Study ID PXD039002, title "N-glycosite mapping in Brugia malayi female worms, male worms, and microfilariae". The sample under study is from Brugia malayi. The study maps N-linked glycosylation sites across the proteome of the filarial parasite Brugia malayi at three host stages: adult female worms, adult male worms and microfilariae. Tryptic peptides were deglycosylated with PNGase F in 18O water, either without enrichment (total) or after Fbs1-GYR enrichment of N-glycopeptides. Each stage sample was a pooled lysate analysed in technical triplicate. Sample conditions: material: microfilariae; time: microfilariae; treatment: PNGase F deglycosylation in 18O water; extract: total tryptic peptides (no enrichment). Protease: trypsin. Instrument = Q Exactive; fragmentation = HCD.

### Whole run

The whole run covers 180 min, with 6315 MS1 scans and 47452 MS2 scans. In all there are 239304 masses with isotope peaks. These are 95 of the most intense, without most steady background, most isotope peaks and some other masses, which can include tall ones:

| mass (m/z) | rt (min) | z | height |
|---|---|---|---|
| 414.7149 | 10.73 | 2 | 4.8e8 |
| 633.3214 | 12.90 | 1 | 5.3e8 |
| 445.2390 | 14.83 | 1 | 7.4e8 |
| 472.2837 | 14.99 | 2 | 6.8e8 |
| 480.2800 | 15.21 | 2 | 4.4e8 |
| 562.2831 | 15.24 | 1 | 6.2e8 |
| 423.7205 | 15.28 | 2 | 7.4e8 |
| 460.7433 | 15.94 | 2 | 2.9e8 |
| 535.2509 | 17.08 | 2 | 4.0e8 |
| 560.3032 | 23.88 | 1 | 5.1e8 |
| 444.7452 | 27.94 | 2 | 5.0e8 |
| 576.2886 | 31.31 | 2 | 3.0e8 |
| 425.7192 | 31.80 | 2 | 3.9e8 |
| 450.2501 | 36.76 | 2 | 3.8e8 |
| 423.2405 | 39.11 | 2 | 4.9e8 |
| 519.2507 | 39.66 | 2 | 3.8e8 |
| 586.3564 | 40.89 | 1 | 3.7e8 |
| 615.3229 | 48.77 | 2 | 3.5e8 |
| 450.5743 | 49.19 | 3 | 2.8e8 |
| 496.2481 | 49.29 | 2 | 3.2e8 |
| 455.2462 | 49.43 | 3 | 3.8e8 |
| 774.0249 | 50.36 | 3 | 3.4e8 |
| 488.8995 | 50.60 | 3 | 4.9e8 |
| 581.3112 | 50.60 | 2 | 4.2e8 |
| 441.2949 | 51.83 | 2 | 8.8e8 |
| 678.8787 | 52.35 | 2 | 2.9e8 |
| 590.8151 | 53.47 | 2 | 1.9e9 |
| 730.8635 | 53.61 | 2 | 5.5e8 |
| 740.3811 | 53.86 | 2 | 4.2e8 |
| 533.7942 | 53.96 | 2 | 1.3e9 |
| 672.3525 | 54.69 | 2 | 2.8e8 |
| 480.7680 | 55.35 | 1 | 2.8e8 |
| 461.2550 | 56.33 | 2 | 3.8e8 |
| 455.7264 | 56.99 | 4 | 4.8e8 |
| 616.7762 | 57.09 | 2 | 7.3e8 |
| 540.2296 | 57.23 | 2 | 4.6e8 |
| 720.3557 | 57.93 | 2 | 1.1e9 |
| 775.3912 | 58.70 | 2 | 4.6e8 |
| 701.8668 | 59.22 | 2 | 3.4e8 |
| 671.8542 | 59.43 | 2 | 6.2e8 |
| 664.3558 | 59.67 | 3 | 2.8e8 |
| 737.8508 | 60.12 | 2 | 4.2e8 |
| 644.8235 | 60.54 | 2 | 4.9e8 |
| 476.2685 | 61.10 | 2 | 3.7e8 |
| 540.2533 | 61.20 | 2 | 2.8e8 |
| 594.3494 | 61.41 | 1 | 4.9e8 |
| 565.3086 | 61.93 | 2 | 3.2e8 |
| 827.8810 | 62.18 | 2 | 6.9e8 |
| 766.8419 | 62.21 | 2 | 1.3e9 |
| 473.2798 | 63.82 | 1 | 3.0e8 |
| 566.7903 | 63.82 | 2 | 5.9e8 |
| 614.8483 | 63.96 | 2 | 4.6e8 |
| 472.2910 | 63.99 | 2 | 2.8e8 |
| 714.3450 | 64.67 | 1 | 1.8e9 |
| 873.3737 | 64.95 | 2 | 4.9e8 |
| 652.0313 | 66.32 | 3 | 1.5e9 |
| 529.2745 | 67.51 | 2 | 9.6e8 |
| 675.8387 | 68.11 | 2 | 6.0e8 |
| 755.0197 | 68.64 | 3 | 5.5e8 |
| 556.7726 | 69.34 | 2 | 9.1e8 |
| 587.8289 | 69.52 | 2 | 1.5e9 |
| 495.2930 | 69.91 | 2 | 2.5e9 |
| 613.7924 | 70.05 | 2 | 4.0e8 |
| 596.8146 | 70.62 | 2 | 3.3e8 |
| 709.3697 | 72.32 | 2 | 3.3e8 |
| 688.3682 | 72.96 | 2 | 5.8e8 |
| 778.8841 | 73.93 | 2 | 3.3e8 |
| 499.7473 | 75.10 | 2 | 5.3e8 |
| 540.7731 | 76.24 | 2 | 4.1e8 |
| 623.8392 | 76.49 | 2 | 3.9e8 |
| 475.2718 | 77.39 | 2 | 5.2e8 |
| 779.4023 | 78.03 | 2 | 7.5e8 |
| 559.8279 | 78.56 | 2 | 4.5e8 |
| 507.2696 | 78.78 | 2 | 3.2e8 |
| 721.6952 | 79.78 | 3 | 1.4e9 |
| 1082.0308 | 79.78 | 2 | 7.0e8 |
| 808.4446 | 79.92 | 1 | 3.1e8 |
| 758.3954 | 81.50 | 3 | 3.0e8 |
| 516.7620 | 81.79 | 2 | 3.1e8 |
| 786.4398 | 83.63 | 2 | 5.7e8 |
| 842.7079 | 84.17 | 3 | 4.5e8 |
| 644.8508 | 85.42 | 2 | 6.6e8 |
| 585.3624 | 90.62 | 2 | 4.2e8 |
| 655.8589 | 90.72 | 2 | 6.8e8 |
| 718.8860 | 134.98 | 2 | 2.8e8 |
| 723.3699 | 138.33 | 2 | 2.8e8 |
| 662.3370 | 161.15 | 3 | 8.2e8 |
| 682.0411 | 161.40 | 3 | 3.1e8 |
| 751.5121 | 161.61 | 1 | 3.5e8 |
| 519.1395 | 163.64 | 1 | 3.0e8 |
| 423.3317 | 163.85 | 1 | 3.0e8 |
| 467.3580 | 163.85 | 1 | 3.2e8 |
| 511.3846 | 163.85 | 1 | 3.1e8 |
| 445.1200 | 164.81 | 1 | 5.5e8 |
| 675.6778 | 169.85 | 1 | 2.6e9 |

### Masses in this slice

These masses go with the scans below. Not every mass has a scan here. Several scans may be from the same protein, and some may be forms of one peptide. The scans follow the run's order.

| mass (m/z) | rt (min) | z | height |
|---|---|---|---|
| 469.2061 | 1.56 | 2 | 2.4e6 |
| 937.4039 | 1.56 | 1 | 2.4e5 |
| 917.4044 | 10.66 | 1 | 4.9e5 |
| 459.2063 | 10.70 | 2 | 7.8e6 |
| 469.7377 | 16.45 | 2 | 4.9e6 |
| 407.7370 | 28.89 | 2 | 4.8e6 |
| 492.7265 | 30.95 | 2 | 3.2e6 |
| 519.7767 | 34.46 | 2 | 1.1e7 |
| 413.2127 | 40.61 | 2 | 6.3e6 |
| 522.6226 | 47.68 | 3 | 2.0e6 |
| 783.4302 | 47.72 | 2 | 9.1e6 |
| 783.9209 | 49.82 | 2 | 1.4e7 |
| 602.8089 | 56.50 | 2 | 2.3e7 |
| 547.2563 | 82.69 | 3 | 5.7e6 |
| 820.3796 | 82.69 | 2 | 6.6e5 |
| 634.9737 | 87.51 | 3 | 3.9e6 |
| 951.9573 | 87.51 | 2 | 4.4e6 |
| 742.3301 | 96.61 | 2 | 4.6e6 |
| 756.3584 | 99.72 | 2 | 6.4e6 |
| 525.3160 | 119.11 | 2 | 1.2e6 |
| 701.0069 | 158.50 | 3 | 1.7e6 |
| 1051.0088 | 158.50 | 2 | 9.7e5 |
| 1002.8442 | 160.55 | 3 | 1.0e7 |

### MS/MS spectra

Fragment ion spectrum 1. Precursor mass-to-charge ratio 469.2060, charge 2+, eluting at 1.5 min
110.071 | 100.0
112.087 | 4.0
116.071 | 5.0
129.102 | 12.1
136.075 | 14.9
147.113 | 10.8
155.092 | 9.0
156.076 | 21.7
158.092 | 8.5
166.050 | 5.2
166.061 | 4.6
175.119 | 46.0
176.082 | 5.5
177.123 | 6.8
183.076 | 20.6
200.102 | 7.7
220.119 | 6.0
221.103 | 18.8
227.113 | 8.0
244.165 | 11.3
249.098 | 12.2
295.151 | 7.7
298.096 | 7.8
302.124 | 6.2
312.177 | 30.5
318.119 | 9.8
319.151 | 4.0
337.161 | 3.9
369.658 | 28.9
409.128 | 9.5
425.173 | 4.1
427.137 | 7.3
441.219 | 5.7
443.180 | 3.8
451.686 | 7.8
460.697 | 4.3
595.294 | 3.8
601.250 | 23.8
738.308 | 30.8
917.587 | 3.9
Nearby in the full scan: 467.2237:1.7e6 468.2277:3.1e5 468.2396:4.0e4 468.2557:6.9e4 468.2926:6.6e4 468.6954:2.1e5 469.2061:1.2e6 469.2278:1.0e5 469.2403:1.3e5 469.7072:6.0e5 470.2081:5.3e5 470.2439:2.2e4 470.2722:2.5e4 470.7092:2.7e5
Match: AQHC[Carbamidomethyl]EHR [98%]
Source protein: Glutamate dehydrogenase (bma-gdh-1.2, A0A0K0JY49)
Fragment matches:
* 110.07 = imm(H)
* 175.12 = y1
* 738.31 = y5
* 312.18 = y2
* 369.66 = y5++
* 601.25 = y4
* 183.08 = b2-NH3
* 249.10 = b4++
* 409.13 = internal-HC[Carbamidomethyl]E-H2O
* 158.09 = y1-NH3
* 298.10 = internal-HC[Carbamidomethyl]
* 295.15 = y2-NH3
* 200.10 = b2
* 427.14 = internal-HC[Carbamidomethyl]E
* 441.22 = y3
* 425.17 = y6-NH3++
* 112.09 = imm(R-NH3)
* 319.15 = b3-H2O
* 337.16 = b3

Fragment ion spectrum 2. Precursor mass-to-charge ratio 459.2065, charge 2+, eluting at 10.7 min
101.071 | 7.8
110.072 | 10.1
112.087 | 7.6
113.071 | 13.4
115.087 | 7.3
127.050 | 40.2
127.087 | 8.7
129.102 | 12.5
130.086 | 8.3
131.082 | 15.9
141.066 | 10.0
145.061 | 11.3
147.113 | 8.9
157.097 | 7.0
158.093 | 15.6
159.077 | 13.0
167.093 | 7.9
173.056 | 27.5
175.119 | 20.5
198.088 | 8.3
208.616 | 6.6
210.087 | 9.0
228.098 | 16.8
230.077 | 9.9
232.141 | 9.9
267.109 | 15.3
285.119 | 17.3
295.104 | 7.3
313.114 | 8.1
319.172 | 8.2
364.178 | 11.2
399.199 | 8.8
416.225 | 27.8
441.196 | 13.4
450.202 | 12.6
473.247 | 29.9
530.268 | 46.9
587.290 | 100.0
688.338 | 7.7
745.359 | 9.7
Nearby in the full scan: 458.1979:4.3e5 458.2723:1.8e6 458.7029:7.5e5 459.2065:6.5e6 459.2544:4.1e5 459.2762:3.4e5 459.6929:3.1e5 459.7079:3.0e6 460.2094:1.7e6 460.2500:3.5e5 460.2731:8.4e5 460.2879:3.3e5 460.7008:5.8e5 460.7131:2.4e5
Match: GDGTGGGPSGR [99%]
Source protein: small monomeric GTPase (bma-rab-5.2, A0A0H5BRY3)
Fragment matches:
* 587.29 = y7
* 530.27 = y6
* 473.25 = y5
* 416.23 = y4
* 173.06 = b2
* 175.12 = y1
* 131.08 = internal-GT-CO
* 158.09 = y1-NH3
* 159.08 = internal-GT
* 450.20 = prec-H2O++
* 145.06 = a2
* 364.18 = y9-H2O++
* 141.07 = internal-GT-H2O
* 232.14 = y2
* 230.08 = b3
* 745.36 = y9
* 399.20 = y4-NH3
* 319.17 = y3
* 313.11 = b4-H2O
* 688.34 = y8
* 112.09 = imm(R-NH3)

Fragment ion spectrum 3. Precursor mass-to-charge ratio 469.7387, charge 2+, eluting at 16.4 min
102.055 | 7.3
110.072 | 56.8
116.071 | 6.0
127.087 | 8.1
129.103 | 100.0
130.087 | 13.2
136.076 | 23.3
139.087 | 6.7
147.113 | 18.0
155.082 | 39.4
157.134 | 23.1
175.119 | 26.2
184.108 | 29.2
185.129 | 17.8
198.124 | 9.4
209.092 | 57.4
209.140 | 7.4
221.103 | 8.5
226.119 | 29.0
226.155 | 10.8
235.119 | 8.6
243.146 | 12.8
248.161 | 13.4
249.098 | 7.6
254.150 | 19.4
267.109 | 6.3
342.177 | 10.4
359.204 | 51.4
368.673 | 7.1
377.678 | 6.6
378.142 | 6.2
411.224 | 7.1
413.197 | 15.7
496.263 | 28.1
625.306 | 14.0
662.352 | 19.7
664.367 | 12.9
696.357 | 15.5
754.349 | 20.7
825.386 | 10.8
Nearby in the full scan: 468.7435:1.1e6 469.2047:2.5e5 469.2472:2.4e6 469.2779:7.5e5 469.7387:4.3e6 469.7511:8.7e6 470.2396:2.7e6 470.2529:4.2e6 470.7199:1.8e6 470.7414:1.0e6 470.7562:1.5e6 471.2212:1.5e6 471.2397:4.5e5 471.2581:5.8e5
Match: LAEEHPSR [99%]
Source protein: Glutamate dehydrogenase (bma-gdh-1.2, A0A0K0JY49)
Fragment matches:
* 110.07 = imm(H)
* 359.20 = y3
* 496.26 = y4
* 175.12 = y1
* 157.13 = a2
* 754.35 = y6
* 185.13 = b2
* 413.20 = y7++
* 625.31 = y5
* 825.39 = y7
* 342.18 = y3-NH3
* 102.06 = imm(E)
* 368.67 = y6-H2O++
* 377.68 = y6++

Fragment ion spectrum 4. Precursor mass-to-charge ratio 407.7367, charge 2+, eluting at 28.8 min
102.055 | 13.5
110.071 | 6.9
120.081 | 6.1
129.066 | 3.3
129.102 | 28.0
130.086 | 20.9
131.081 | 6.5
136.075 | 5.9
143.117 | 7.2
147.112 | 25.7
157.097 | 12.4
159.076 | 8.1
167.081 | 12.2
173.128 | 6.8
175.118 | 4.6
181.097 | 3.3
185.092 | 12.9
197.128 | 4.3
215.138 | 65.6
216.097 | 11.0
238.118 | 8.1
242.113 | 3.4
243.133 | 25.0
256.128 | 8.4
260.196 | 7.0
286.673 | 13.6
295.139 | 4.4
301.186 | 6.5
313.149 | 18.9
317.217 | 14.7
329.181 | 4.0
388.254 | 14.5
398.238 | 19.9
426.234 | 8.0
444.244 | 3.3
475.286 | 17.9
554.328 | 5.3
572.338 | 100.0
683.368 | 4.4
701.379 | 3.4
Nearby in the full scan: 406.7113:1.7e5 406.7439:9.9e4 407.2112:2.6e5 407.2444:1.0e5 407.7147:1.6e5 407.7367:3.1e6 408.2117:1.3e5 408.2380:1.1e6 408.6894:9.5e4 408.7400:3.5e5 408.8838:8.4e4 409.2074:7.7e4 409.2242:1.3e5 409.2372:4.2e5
Match: IEPSAGLK [99%]
Source protein: Glutamate dehydrogenase (bma-gdh-1.2, A0A0K0JY49)
Fragment matches:
* 572.34 = y6
* 215.14 = a2
* 129.10 = y1-H2O
* 147.11 = y1
* 243.13 = b2
* 130.09 = y1-NH3
* 313.15 = internal-PSAG
* 475.29 = y5
* 317.22 = y3
* 388.25 = y4
* 286.67 = y6++
* 102.06 = imm(E)
* 185.09 = internal-PS
* 157.10 = internal-PS-CO
* 167.08 = internal-PS-H2O
* 216.10 = internal-SAG
* 256.13 = internal-PSA
* 159.08 = internal-SA
* 238.12 = internal-PSA-H2O
* 426.23 = internal-PSAGL
* 260.20 = y2
* 131.08 = internal-SA-CO
* 554.33 = y6-H2O
* 683.37 = y7-H2O
* 329.18 = internal-SAGL
* 701.38 = y7
* 129.07 = internal-AG

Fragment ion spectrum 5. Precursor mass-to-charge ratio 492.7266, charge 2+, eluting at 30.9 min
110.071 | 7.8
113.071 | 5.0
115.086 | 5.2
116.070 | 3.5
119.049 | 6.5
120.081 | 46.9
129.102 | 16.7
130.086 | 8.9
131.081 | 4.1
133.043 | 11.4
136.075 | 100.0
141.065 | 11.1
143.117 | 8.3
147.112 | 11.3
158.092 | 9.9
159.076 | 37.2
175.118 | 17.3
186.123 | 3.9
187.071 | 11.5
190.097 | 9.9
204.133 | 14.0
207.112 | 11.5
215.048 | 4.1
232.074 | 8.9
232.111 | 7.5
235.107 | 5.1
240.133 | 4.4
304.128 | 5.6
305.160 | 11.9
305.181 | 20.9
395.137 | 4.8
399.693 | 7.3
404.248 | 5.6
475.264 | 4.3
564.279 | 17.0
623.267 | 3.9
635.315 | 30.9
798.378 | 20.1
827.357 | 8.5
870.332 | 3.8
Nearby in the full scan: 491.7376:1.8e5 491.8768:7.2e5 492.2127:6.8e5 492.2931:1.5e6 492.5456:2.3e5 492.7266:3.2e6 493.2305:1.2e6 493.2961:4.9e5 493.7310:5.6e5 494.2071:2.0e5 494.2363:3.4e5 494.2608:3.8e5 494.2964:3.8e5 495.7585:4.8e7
Match: DAYAC[Carbamidomethyl]VTGK [99%]
Source protein: Glutamate dehydrogenase (bma-gdh-1.2, A0A0K0JY49)
Fragment matches:
* 136.08 = imm(Y)
* 159.08 = a2
* 635.32 = y6
* 305.18 = y3
* 798.38 = y7
* 564.28 = y5
* 129.10 = y1-H2O
* 204.13 = y2
* 187.07 = b2
* 207.11 = internal-AY-CO
* 133.04 = imm(C(cam))
* 147.11 = y1
* 232.07 = internal-AC[Carbamidomethyl]
* 130.09 = y1-NH3
* 399.69 = y7++
* 404.25 = y4
* 235.11 = internal-AY
* 395.14 = internal-YAC[Carbamidomethyl]
* 186.12 = y2-H2O

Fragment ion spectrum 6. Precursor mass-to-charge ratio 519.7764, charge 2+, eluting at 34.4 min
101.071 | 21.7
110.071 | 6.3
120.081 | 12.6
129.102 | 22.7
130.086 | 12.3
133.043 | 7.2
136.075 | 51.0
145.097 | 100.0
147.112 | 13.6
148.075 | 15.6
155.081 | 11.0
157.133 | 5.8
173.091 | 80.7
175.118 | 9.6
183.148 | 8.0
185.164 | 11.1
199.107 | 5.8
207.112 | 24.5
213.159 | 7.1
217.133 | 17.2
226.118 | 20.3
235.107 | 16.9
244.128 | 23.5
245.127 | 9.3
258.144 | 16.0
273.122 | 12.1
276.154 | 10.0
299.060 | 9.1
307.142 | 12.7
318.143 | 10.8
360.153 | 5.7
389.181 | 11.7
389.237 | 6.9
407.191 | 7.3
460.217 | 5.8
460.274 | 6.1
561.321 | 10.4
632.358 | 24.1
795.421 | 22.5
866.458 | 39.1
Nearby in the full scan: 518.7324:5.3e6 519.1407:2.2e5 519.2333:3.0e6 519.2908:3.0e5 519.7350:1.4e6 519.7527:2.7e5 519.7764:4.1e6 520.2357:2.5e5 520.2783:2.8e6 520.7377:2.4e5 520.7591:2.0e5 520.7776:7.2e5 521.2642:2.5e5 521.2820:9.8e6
Match: TAAYATAIEK [99%]
Source protein: Glutamate dehydrogenase (bma-gdh-1.2, A0A0K0JY49)
Fragment matches:
* 145.10 = a2
* 173.09 = b2
* 136.08 = imm(Y)
* 866.46 = y8
* 207.11 = internal-AY-CO
* 632.36 = y6
* 244.13 = b3
* 129.10 = y1-H2O
* 795.42 = y7
* 226.12 = b3-H2O
* 235.11 = internal-AY
* 258.14 = y2-H2O
* 147.11 = y1
* 130.09 = y1-NH3
* 389.18 = b4-H2O
* 155.08 = b2-H2O
* 561.32 = y5
* 276.15 = y2
* 407.19 = b4
* 389.24 = y3
* 460.27 = y4
* 460.22 = b5-H2O

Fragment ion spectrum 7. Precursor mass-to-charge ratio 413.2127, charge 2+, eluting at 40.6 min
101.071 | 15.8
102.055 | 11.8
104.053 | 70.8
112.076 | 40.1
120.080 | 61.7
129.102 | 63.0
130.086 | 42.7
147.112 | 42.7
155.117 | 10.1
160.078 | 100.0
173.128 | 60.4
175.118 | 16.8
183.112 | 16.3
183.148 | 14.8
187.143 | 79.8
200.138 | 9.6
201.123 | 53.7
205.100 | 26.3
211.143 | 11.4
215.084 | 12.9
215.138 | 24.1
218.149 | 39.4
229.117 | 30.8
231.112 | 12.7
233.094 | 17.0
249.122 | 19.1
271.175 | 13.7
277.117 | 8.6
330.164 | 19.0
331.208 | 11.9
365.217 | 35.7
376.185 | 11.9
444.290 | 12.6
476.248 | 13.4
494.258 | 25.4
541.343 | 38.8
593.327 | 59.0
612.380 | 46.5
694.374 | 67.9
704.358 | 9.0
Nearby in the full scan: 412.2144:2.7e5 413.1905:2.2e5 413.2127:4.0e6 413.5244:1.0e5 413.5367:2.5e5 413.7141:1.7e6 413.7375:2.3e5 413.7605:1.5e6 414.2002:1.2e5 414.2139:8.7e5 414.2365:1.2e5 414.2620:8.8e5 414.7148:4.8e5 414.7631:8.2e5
Match: MTVEFAK [99%]
Source protein: Glutamate dehydrogenase (bma-gdh-1.2, A0A0K0JY49)
Fragment matches:
* 104.05 = imm(M)
* 694.37 = y6
* 129.10 = y1-H2O
* 120.08 = imm(F)
* 593.33 = y5
* 201.12 = y2-NH3
* 147.11 = y1
* 130.09 = y1-NH3
* 218.15 = y2
* 365.22 = y3
* 229.12 = internal-VE
* 205.10 = a2
* 494.26 = y4
* 249.12 = internal-EF-CO
* 330.16 = internal-TVE
* 233.09 = b2
* 476.25 = y4-H2O
* 215.08 = b2-H2O
* 376.19 = internal-VEF
* 102.06 = imm(E)
* 200.14 = y2-H2O
* 277.12 = internal-EF

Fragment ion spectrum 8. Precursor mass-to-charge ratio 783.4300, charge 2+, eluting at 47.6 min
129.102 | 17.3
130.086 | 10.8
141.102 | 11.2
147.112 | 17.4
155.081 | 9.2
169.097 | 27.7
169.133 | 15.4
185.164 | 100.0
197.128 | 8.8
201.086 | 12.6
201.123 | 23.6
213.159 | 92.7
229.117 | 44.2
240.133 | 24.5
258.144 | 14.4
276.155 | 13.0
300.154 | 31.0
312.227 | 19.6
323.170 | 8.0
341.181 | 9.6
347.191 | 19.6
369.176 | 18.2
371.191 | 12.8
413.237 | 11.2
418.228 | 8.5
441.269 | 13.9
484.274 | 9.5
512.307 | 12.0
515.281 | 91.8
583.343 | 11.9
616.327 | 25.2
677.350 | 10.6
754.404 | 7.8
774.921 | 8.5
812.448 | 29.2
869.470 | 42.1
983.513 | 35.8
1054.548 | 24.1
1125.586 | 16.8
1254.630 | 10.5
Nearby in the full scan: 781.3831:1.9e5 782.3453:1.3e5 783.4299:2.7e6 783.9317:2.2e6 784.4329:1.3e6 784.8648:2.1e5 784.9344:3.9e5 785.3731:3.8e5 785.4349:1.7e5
Match: VIVEAANGPVTPAAEK [99%]
Source protein: Glutamate dehydrogenase (bma-gdh-1.2, A0A0K0JY49)
Fragment matches:
* 185.16 = a2
* 213.16 = b2
* 515.28 = y5
* 229.12 = internal-VE
* 869.47 = y9
* 983.51 = y10
* 300.15 = internal-VEA
* 812.45 = y8
* 169.10 = internal-PA
* 616.33 = y6
* 240.13 = internal-PAA
* 1054.55 = y11
* 201.12 = internal-VT
* 312.23 = b3
* 347.19 = y3
* 369.18 = internal-PAAE
* 147.11 = y1
* 129.10 = y1-H2O
* 1125.59 = y12
* 169.13 = internal-PV-CO
* 258.14 = y2-H2O
* 441.27 = b4
* 276.16 = y2
* 371.19 = internal-VEAA
* 201.09 = internal-EA
* 512.31 = b5
* 583.34 = b6
* 141.10 = internal-PA-CO
* 413.24 = internal-IVEA
* 130.09 = y1-NH3
* 677.35 = y14++
* 1254.63 = y13
* 341.18 = internal-TPAA
* 155.08 = internal-GP
* 197.13 = internal-PV
* 418.23 = y4
* 774.92 = prec-NH3++
* 754.40 = b8

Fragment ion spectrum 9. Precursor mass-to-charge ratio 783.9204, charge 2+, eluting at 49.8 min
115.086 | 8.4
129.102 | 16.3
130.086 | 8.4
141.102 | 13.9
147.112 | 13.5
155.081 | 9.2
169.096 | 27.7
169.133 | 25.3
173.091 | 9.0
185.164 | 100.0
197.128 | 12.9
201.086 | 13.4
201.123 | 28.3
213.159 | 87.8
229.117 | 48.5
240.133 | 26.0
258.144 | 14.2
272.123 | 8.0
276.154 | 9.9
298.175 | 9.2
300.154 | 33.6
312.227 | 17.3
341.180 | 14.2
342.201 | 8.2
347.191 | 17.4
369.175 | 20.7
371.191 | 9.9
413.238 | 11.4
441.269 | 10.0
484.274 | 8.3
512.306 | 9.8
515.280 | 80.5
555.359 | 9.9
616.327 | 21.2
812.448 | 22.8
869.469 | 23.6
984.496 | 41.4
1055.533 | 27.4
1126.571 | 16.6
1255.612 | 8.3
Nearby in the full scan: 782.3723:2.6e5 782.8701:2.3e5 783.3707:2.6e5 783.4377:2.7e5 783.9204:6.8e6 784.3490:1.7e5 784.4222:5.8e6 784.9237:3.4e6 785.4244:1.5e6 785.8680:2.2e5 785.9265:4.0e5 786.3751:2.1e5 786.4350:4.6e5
Compared with scan 8, the neutral mass is about 0.98 Da heavier. The peaks in common include scan 8's b5, y1, y2, y3, y5, y6, y8 and y9. Moved by the same mass: that scan's y10 to 984.50, y11 to 1055.53, y12 to 1126.57, y13 to 1255.61.
Match: VIVEAAN[Deamidated]GPVTPAAEK [99%]
Source protein: Glutamate dehydrogenase (bma-gdh-1.2, A0A0K0JY49)
Fragment matches:
* 185.16 = a2
* 213.16 = b2
* 515.28 = y5
* 229.12 = internal-VE
* 984.50 = y10
* 300.15 = internal-VEA
* 201.12 = internal-VT
* 169.10 = internal-PA
* 1055.53 = y11
* 240.13 = internal-PAA
* 169.13 = internal-PV-CO
* 869.47 = y9
* 812.45 = y8
* 616.33 = y6
* 369.18 = internal-N[Deamidated]GPV
* 347.19 = y3
* 312.23 = b3
* 1126.57 = y12
* 129.10 = y1-H2O
* 341.18 = internal-TPAA
* 258.14 = y2-H2O
* 141.10 = internal-PA-CO
* 147.11 = y1
* 201.09 = internal-EA
* 197.13 = internal-PV
* 413.24 = internal-IVEA
* 441.27 = b4
* 276.15 = y2
* 371.19 = internal-VEAA
* 512.31 = b5
* 298.18 = internal-PVT
* 155.08 = internal-GP
* 173.09 = internal-EA-CO
* 130.09 = y1-NH3
* 1255.61 = y13
* 342.20 = internal-IVE
* 272.12 = internal-EAA

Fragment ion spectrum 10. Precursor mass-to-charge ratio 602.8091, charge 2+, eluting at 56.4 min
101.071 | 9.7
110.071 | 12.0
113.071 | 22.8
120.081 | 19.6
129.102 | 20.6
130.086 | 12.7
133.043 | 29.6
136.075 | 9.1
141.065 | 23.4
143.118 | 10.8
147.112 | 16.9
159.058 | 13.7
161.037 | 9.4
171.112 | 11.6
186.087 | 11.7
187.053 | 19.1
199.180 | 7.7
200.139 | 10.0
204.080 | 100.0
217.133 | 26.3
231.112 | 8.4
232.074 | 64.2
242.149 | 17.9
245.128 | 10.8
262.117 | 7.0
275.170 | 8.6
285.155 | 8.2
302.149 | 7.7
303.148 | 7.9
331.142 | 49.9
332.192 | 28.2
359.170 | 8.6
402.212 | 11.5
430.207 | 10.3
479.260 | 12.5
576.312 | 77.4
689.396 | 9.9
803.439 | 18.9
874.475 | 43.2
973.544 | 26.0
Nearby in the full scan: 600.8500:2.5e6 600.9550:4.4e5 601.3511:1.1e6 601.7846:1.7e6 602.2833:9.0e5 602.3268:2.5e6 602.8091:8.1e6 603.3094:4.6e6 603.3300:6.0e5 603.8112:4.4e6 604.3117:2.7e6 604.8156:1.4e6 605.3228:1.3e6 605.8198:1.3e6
Match: C[Carbamidomethyl]AVANIPFGGAK [99%]
Source protein: Glutamate dehydrogenase (bma-gdh-1.2, A0A0K0JY49)
Fragment matches:
* 204.08 = a2
* 576.31 = y6
* 232.07 = b2
* 331.14 = b3
* 874.48 = y9
* 133.04 = a1
* 332.19 = y4
* 217.13 = internal-PF-CO
* 973.54 = y10
* 129.10 = y1-H2O
* 120.08 = imm(F)
* 803.44 = y8
* 242.15 = internal-AVA
* 147.11 = y1
* 130.09 = y1-NH3
* 479.26 = y5
* 186.09 = internal-AN
* 171.11 = internal-AV
* 245.13 = internal-PF
* 143.12 = internal-AV-CO
* 430.21 = internal-PFGGA
* 200.14 = y2-H2O
* 689.40 = y7
* 275.17 = y3
* 359.17 = internal-PFGG
* 285.16 = internal-VAN
* 303.15 = a3
* 302.15 = internal-PFG
* 262.12 = internal-FGG

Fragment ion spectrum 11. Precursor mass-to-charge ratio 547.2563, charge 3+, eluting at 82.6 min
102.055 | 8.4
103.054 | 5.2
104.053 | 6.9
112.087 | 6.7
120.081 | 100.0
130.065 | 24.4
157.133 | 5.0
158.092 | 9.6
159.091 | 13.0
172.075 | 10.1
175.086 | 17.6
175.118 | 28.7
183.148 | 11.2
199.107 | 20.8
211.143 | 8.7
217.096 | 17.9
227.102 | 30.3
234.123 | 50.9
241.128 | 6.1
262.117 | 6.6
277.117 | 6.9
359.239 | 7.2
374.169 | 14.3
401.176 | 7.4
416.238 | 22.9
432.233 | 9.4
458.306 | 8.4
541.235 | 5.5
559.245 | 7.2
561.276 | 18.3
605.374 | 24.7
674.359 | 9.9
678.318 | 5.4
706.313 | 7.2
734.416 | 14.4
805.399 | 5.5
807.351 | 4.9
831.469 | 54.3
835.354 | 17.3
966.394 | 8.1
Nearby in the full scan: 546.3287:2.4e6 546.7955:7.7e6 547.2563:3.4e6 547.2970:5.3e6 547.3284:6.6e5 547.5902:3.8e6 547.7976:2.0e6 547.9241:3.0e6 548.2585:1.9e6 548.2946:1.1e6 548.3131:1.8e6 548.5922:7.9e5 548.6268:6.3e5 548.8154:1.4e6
Match: REDGTFEMIEAWR [99%]
Source protein: Glutamate dehydrogenase (bma-gdh-1.2, A0A0K0JY49)
Fragment matches:
* 120.08 = imm(F)
* 175.12 = y1
* 561.28 = y4
* 835.35 = b7
* 159.09 = imm(W)
* 674.36 = y5
* 158.09 = y1-NH3
* 432.23 = y3
* 102.06 = imm(E)
* 966.39 = b8
* 401.18 = b3
* 559.25 = b5
* 706.31 = b6
* 104.05 = imm(M)
* 112.09 = imm(R-NH3)
* 805.40 = y6
* 541.24 = b5-H2O
* 678.32 = a6
Probable second peptide in the scan: NFPEFVALR [z=2] - b2 262.12, y3 359.24, y4 458.31, y5 605.37, y6 734.42, y7 831.47

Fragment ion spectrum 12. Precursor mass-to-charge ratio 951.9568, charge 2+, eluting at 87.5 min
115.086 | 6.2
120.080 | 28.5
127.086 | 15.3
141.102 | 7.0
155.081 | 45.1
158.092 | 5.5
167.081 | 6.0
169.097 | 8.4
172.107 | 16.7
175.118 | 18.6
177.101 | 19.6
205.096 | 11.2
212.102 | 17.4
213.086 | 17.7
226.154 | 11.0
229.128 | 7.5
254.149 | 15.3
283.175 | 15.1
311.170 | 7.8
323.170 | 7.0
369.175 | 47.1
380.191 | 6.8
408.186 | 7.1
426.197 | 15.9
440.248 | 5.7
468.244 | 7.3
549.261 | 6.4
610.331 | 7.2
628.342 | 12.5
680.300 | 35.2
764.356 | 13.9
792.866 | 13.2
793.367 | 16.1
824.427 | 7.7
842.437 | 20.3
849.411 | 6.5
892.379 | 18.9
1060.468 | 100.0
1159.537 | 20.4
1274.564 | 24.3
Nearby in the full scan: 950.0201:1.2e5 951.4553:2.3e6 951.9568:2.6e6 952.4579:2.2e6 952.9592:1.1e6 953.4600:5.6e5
Match: GFLGPGVDVPAPDMGTSER as its M+1 isotope [99%]
Source protein: Glutamate dehydrogenase (bma-gdh-1.2, A0A0K0JY49)
Fragment matches:
* 1060.47 = y10
* 369.18 = internal-PGVD
* 155.08 = internal-GP
* 680.30 = y6
* 120.08 = imm(F)
* 1274.56 = y12
* 1159.54 = y11
* 842.44 = b9
* 177.10 = a2
* 892.38 = y8
* 175.12 = y1
* 213.09 = internal-PD
* 212.10 = internal-GPG
* 793.37 = y16++ 13C
* 127.09 = internal-GP-CO
* 254.15 = internal-PGV
* 764.36 = y15++
* 792.87 = y16++
* 628.34 = b7
* 205.10 = b2
* 169.10 = internal-PA
* 311.17 = internal-GPGV
* 824.43 = b9-H2O
* 468.24 = internal-PGVDV
* 610.33 = b7-H2O
* 141.10 = internal-PA-CO
* 849.41 = y17++
* 549.26 = y5
* 158.09 = y1-NH3

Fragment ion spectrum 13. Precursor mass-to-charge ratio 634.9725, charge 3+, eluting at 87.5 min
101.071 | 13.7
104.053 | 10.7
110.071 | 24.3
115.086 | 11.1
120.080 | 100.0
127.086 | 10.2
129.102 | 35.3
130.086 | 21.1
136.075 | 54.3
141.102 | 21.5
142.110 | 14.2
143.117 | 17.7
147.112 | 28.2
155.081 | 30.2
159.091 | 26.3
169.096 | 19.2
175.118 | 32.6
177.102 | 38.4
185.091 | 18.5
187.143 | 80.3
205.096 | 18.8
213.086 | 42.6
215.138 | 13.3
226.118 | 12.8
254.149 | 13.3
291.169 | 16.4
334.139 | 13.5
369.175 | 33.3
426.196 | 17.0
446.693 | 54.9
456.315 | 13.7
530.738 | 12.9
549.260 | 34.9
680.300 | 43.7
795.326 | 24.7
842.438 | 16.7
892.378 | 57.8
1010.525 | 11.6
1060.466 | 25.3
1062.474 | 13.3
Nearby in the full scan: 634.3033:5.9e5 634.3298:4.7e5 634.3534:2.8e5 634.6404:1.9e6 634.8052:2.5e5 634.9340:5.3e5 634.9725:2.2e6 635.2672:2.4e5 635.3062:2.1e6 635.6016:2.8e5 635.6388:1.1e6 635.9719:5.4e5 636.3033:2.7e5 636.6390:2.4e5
Match: GFLGPGVDVPAPDMGTSER as its M+1 isotope [90%]
Source protein: Glutamate dehydrogenase (bma-gdh-1.2, A0A0K0JY49)
Fragment matches:
* 120.08 = imm(F)
* 892.38 = y8
* 446.69 = y8++
* 680.30 = y6
* 213.09 = internal-PD
* 177.10 = a2
* 549.26 = y5
* 369.18 = internal-PGVD
* 175.12 = y1
* 155.08 = internal-GP
* 1060.47 = y10
* 795.33 = y7
* 141.10 = internal-PA-CO
* 169.10 = internal-PA
* 205.10 = b2
* 185.09 = internal-PD-CO
* 842.44 = b9
* 254.15 = internal-PGV
* 530.74 = y10++
* 1010.53 = b11
* 104.05 = imm(M)
* 127.09 = internal-GP-CO

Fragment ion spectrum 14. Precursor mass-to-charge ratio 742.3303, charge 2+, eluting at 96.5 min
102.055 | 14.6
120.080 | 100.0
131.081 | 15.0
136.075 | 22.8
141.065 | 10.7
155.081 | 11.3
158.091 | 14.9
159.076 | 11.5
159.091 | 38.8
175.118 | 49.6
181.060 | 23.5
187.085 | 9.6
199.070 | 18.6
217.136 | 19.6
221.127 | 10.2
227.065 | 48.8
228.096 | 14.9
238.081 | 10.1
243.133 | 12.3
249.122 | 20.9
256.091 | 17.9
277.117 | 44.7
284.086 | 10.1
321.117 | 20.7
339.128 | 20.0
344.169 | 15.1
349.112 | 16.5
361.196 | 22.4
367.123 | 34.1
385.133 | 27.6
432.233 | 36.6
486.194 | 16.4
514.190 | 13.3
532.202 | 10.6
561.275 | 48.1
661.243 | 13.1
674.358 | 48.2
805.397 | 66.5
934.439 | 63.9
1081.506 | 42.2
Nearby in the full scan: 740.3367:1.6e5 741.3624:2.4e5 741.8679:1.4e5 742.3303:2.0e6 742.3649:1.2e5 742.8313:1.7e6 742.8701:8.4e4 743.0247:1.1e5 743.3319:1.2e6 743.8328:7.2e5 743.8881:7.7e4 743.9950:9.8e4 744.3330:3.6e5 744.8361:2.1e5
Against scan 11, this peptide measures about 156.10 Da lighter. Shared peaks include that scan's y1, y3, y4, y5 and y6.
Match: EDGTFEMIEAWR [99%]
Source protein: Glutamate dehydrogenase (bma-gdh-1.2, A0A0K0JY49)
Fragment matches:
* 120.08 = imm(F)
* 805.40 = y6
* 934.44 = y7
* 175.12 = y1
* 227.07 = b2-H2O
* 674.36 = y5
* 561.28 = y4
* 277.12 = internal-FE
* 1081.51 = y8
* 159.09 = imm(W)
* 432.23 = y3
* 385.13 = b4-H2O
* 361.20 = y2
* 249.12 = internal-TF
* 344.17 = y2-NH3
* 131.08 = internal-GT-CO
* 158.09 = y1-NH3
* 102.06 = a1
* 661.24 = b6-H2O
* 243.13 = internal-IE
* 159.08 = internal-GT
* 141.07 = internal-GT-H2O
* 532.20 = b5-H2O
* 221.13 = internal-TF-CO
* 284.09 = b3-H2O

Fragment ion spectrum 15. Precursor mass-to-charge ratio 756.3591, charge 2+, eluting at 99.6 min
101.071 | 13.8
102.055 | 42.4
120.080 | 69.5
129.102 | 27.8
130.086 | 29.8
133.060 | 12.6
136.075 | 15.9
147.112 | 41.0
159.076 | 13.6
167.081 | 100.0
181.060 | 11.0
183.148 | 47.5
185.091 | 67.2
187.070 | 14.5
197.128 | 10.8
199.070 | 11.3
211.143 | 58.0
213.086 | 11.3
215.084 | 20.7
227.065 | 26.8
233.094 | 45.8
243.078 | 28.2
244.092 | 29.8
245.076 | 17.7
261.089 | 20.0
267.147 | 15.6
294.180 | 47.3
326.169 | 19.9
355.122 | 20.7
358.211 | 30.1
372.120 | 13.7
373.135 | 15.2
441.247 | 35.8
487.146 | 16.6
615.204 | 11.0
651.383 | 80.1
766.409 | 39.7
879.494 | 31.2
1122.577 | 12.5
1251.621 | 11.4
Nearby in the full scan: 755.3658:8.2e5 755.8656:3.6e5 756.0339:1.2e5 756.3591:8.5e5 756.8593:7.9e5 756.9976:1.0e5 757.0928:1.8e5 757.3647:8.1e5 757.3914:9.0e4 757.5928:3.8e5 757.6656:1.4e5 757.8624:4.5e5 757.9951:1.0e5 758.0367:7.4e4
Match: EMEDQLDPLFFK [99%]
Source protein: Glutamate dehydrogenase (bma-gdh-1.2, A0A0K0JY49)
Fragment matches:
* 651.38 = y5
* 120.08 = imm(F)
* 185.09 = internal-DP-CO
* 211.14 = internal-PL
* 183.15 = internal-PL-CO
* 294.18 = y2
* 233.09 = a2
* 102.06 = a1
* 147.11 = y1
* 766.41 = y6
* 441.25 = y3
* 879.49 = y7
* 358.21 = internal-PLF
* 244.09 = internal-DQ
* 130.09 = y1-NH3
* 243.08 = b2-H2O
* 129.10 = y1-H2O
* 227.07 = internal-ED-H2O
* 355.12 = internal-EDQ-H2O
* 261.09 = b2
* 326.17 = internal-LDP
* 245.08 = internal-ED
* 487.15 = b4-H2O
* 373.14 = internal-EDQ
* 101.07 = imm(Q)
* 372.12 = b3-H2O
* 1122.58 = y9
* 1251.62 = y10
* 213.09 = internal-DP
* 615.20 = b5-H2O

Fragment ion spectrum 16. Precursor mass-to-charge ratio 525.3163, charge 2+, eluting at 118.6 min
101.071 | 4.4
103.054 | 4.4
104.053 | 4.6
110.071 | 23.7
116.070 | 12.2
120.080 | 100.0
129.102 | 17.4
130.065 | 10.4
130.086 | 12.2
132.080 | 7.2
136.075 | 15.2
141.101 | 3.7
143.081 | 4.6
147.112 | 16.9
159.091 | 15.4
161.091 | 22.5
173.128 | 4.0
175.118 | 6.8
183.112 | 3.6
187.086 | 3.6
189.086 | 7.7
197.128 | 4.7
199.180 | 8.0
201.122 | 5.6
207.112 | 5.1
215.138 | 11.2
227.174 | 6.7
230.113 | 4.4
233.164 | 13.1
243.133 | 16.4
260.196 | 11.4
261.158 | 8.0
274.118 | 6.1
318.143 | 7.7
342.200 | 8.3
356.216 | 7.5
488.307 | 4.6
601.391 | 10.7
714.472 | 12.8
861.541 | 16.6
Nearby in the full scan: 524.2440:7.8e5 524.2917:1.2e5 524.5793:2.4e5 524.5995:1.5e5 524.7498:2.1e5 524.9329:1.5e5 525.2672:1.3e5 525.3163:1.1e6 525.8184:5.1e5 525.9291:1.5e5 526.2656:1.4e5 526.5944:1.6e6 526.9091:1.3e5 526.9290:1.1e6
Match: TSIFLDILK [75%]; else TSFILDILK [20%]
The order of two neighbouring residues is in doubt.
Source protein: Vps16_C domain-containing protein (Bma-spe-39, A0A4E9FQQ1), if the peptide is right
Fragment matches (top candidate):
* 120.08 = imm(F)
* 161.09 = a2
* 129.10 = y1-H2O
* 147.11 = y1
* 861.54 = y7
* 233.16 = internal-IF-CO
* 130.09 = y1-NH3
* 260.20 = y2
* 601.39 = y5
* 342.20 = internal-LDI
* 199.18 = internal-IL-CO
* 261.16 = internal-IF
* 189.09 = b2
* 227.17 = internal-IL
* 201.12 = internal-SI
* 488.31 = y4
* 173.13 = internal-SI-CO
* 183.11 = internal-SI-H2O

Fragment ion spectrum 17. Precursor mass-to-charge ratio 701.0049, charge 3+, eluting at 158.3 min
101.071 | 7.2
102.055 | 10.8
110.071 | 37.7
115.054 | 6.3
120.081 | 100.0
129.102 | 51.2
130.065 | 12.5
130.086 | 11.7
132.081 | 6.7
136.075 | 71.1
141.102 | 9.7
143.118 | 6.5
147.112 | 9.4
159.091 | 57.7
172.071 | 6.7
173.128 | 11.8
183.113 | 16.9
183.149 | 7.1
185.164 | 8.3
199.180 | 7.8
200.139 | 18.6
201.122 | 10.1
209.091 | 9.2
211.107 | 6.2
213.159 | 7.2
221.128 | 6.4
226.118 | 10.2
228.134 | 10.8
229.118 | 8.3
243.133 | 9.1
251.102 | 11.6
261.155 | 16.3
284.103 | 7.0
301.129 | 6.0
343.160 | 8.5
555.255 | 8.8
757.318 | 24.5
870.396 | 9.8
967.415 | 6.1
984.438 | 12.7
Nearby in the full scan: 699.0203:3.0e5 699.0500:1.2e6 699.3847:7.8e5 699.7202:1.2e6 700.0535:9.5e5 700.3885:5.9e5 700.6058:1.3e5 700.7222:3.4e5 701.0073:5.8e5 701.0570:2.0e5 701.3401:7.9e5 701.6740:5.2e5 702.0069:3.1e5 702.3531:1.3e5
Match: GVWNGLETFLNISDYMNK [90%]
Source protein: Glutamate dehydrogenase (bma-gdh-1.2, A0A0K0JY49)
Fragment matches:
* 120.08 = imm(F)
* 136.08 = imm(Y)
* 159.09 = imm(W)
* 129.10 = a2
* 757.32 = y6
* 200.14 = internal-LN-CO
* 183.11 = internal-IS-H2O
* 261.16 = y2
* 984.44 = y8
* 173.13 = internal-IS-CO
* 130.09 = y1-NH3
* 228.13 = internal-LN
* 102.06 = imm(E)
* 201.12 = internal-IS
* 870.40 = y7
* 147.11 = y1
* 243.13 = internal-LE
* 555.26 = y4
* 172.07 = internal-NG
* 967.42 = y8-NH3
* 301.13 = internal-WN

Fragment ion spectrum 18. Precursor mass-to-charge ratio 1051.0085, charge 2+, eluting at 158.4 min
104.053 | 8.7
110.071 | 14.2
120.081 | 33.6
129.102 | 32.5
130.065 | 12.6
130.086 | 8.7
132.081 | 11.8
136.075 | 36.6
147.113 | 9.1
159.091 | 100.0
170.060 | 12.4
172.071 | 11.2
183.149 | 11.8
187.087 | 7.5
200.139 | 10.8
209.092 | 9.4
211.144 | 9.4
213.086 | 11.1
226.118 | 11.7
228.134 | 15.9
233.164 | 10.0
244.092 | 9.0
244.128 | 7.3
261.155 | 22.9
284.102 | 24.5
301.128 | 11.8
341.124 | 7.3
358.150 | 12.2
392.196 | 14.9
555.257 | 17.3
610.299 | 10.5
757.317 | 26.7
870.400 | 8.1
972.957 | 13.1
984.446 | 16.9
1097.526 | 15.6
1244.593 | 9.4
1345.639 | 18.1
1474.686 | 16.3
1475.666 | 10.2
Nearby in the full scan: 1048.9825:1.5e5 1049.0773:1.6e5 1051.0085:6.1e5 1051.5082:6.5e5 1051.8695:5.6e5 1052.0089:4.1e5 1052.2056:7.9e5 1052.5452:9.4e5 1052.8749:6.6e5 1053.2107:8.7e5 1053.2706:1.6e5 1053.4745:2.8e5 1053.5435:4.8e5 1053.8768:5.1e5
Same neutral mass as scan 17, in a different charge state and at about the same time. Shared peaks include that scan's y1, y2, y4, y6, y7 and y8.
Match: GVWNGLETFLNISDYMNK [99%]
Source protein: Glutamate dehydrogenase (bma-gdh-1.2, A0A0K0JY49)
Fragment matches:
* 159.09 = imm(W)
* 136.08 = imm(Y)
* 120.08 = imm(F)
* 129.10 = a2
* 757.32 = y6
* 261.16 = y2
* 1345.64 = y11
* 555.26 = y4
* 984.45 = y8
* 1474.69 = y12
* 228.13 = internal-LN
* 1097.53 = y9
* 392.20 = y3
* 972.96 = y16++
* 358.15 = internal-WNG
* 301.13 = internal-WN
* 172.07 = internal-NG
* 200.14 = internal-LN-CO
* 610.30 = b6-NH3
* 1244.59 = y10
* 147.11 = y1
* 104.05 = imm(M)
* 130.09 = y1-NH3
* 870.40 = y7
* 244.13 = y2-NH3

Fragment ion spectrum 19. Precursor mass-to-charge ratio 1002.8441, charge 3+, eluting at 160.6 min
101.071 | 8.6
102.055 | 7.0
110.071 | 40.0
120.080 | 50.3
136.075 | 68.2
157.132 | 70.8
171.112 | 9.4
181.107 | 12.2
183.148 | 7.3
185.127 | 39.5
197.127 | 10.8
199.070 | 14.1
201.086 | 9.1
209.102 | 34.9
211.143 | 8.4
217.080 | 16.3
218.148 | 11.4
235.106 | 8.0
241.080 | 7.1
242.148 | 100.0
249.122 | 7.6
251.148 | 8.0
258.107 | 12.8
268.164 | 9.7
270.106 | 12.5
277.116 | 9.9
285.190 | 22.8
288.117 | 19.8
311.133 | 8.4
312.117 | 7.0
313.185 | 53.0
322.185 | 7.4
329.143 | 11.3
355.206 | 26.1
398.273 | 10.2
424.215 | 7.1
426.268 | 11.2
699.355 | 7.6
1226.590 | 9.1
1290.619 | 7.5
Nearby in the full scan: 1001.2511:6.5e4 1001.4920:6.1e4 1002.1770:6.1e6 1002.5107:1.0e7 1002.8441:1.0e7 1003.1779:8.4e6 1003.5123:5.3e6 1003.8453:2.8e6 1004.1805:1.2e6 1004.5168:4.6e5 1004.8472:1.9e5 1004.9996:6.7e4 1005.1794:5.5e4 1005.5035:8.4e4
Match: none found

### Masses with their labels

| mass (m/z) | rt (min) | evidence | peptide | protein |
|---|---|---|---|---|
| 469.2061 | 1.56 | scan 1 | AQHC[Carbamidomethyl]EHR | bma-gdh-1.2 |
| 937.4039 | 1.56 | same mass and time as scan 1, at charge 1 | AQHC[Carbamidomethyl]EHR | bma-gdh-1.2 |
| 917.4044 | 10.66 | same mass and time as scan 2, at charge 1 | GDGTGGGPSGR | bma-rab-5.2 |
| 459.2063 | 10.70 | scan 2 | GDGTGGGPSGR | bma-rab-5.2 |
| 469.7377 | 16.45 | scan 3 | LAEEHPSR | bma-gdh-1.2 |
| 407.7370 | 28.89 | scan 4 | IEPSAGLK | bma-gdh-1.2 |
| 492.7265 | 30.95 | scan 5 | DAYAC[Carbamidomethyl]VTGK | bma-gdh-1.2 |
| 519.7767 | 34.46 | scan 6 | TAAYATAIEK | bma-gdh-1.2 |
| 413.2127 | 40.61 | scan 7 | MTVEFAK | bma-gdh-1.2 |
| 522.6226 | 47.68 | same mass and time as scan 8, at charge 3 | VIVEAANGPVTPAAEK | bma-gdh-1.2 |
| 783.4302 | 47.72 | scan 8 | VIVEAANGPVTPAAEK | bma-gdh-1.2 |
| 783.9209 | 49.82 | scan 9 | VIVEAAN[Deamidated]GPVTPAAEK | bma-gdh-1.2 |
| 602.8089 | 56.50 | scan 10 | C[Carbamidomethyl]AVANIPFGGAK | bma-gdh-1.2 |
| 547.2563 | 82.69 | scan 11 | REDGTFEMIEAWR | bma-gdh-1.2 |
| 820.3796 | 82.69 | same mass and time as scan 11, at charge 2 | REDGTFEMIEAWR | bma-gdh-1.2 |
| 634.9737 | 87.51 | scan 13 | GFLGPGVDVPAPDMGTSER as its M+1 isotope | bma-gdh-1.2 |
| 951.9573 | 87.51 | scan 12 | GFLGPGVDVPAPDMGTSER as its M+1 isotope | bma-gdh-1.2 |
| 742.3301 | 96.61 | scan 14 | EDGTFEMIEAWR | bma-gdh-1.2 |
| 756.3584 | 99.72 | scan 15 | EMEDQLDPLFFK | bma-gdh-1.2 |
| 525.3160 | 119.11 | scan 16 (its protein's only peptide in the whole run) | TSIFLDILK (uncertain) | Bma-spe-39, if the peptide is right (rests on one peptide) |
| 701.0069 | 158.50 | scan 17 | GVWNGLETFLNISDYMNK | bma-gdh-1.2 |
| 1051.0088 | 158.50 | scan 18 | GVWNGLETFLNISDYMNK | bma-gdh-1.2 |
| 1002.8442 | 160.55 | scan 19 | unassigned | - |

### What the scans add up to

- Scans 1, 3, 4, 5, 6, 7, 8, 9, 10, 11, 12, 13, 14, 15, 17 and 18: 13 peptides of Glutamate dehydrogenase (bma-gdh-1.2, A0A0K0JY49). These scans cover residues 27-38, 55-62, 95-114, 143-154, 176-182, 184-202, 221-229, 246-263, 373-388, 458-465 and 507-516 of its 529 residues.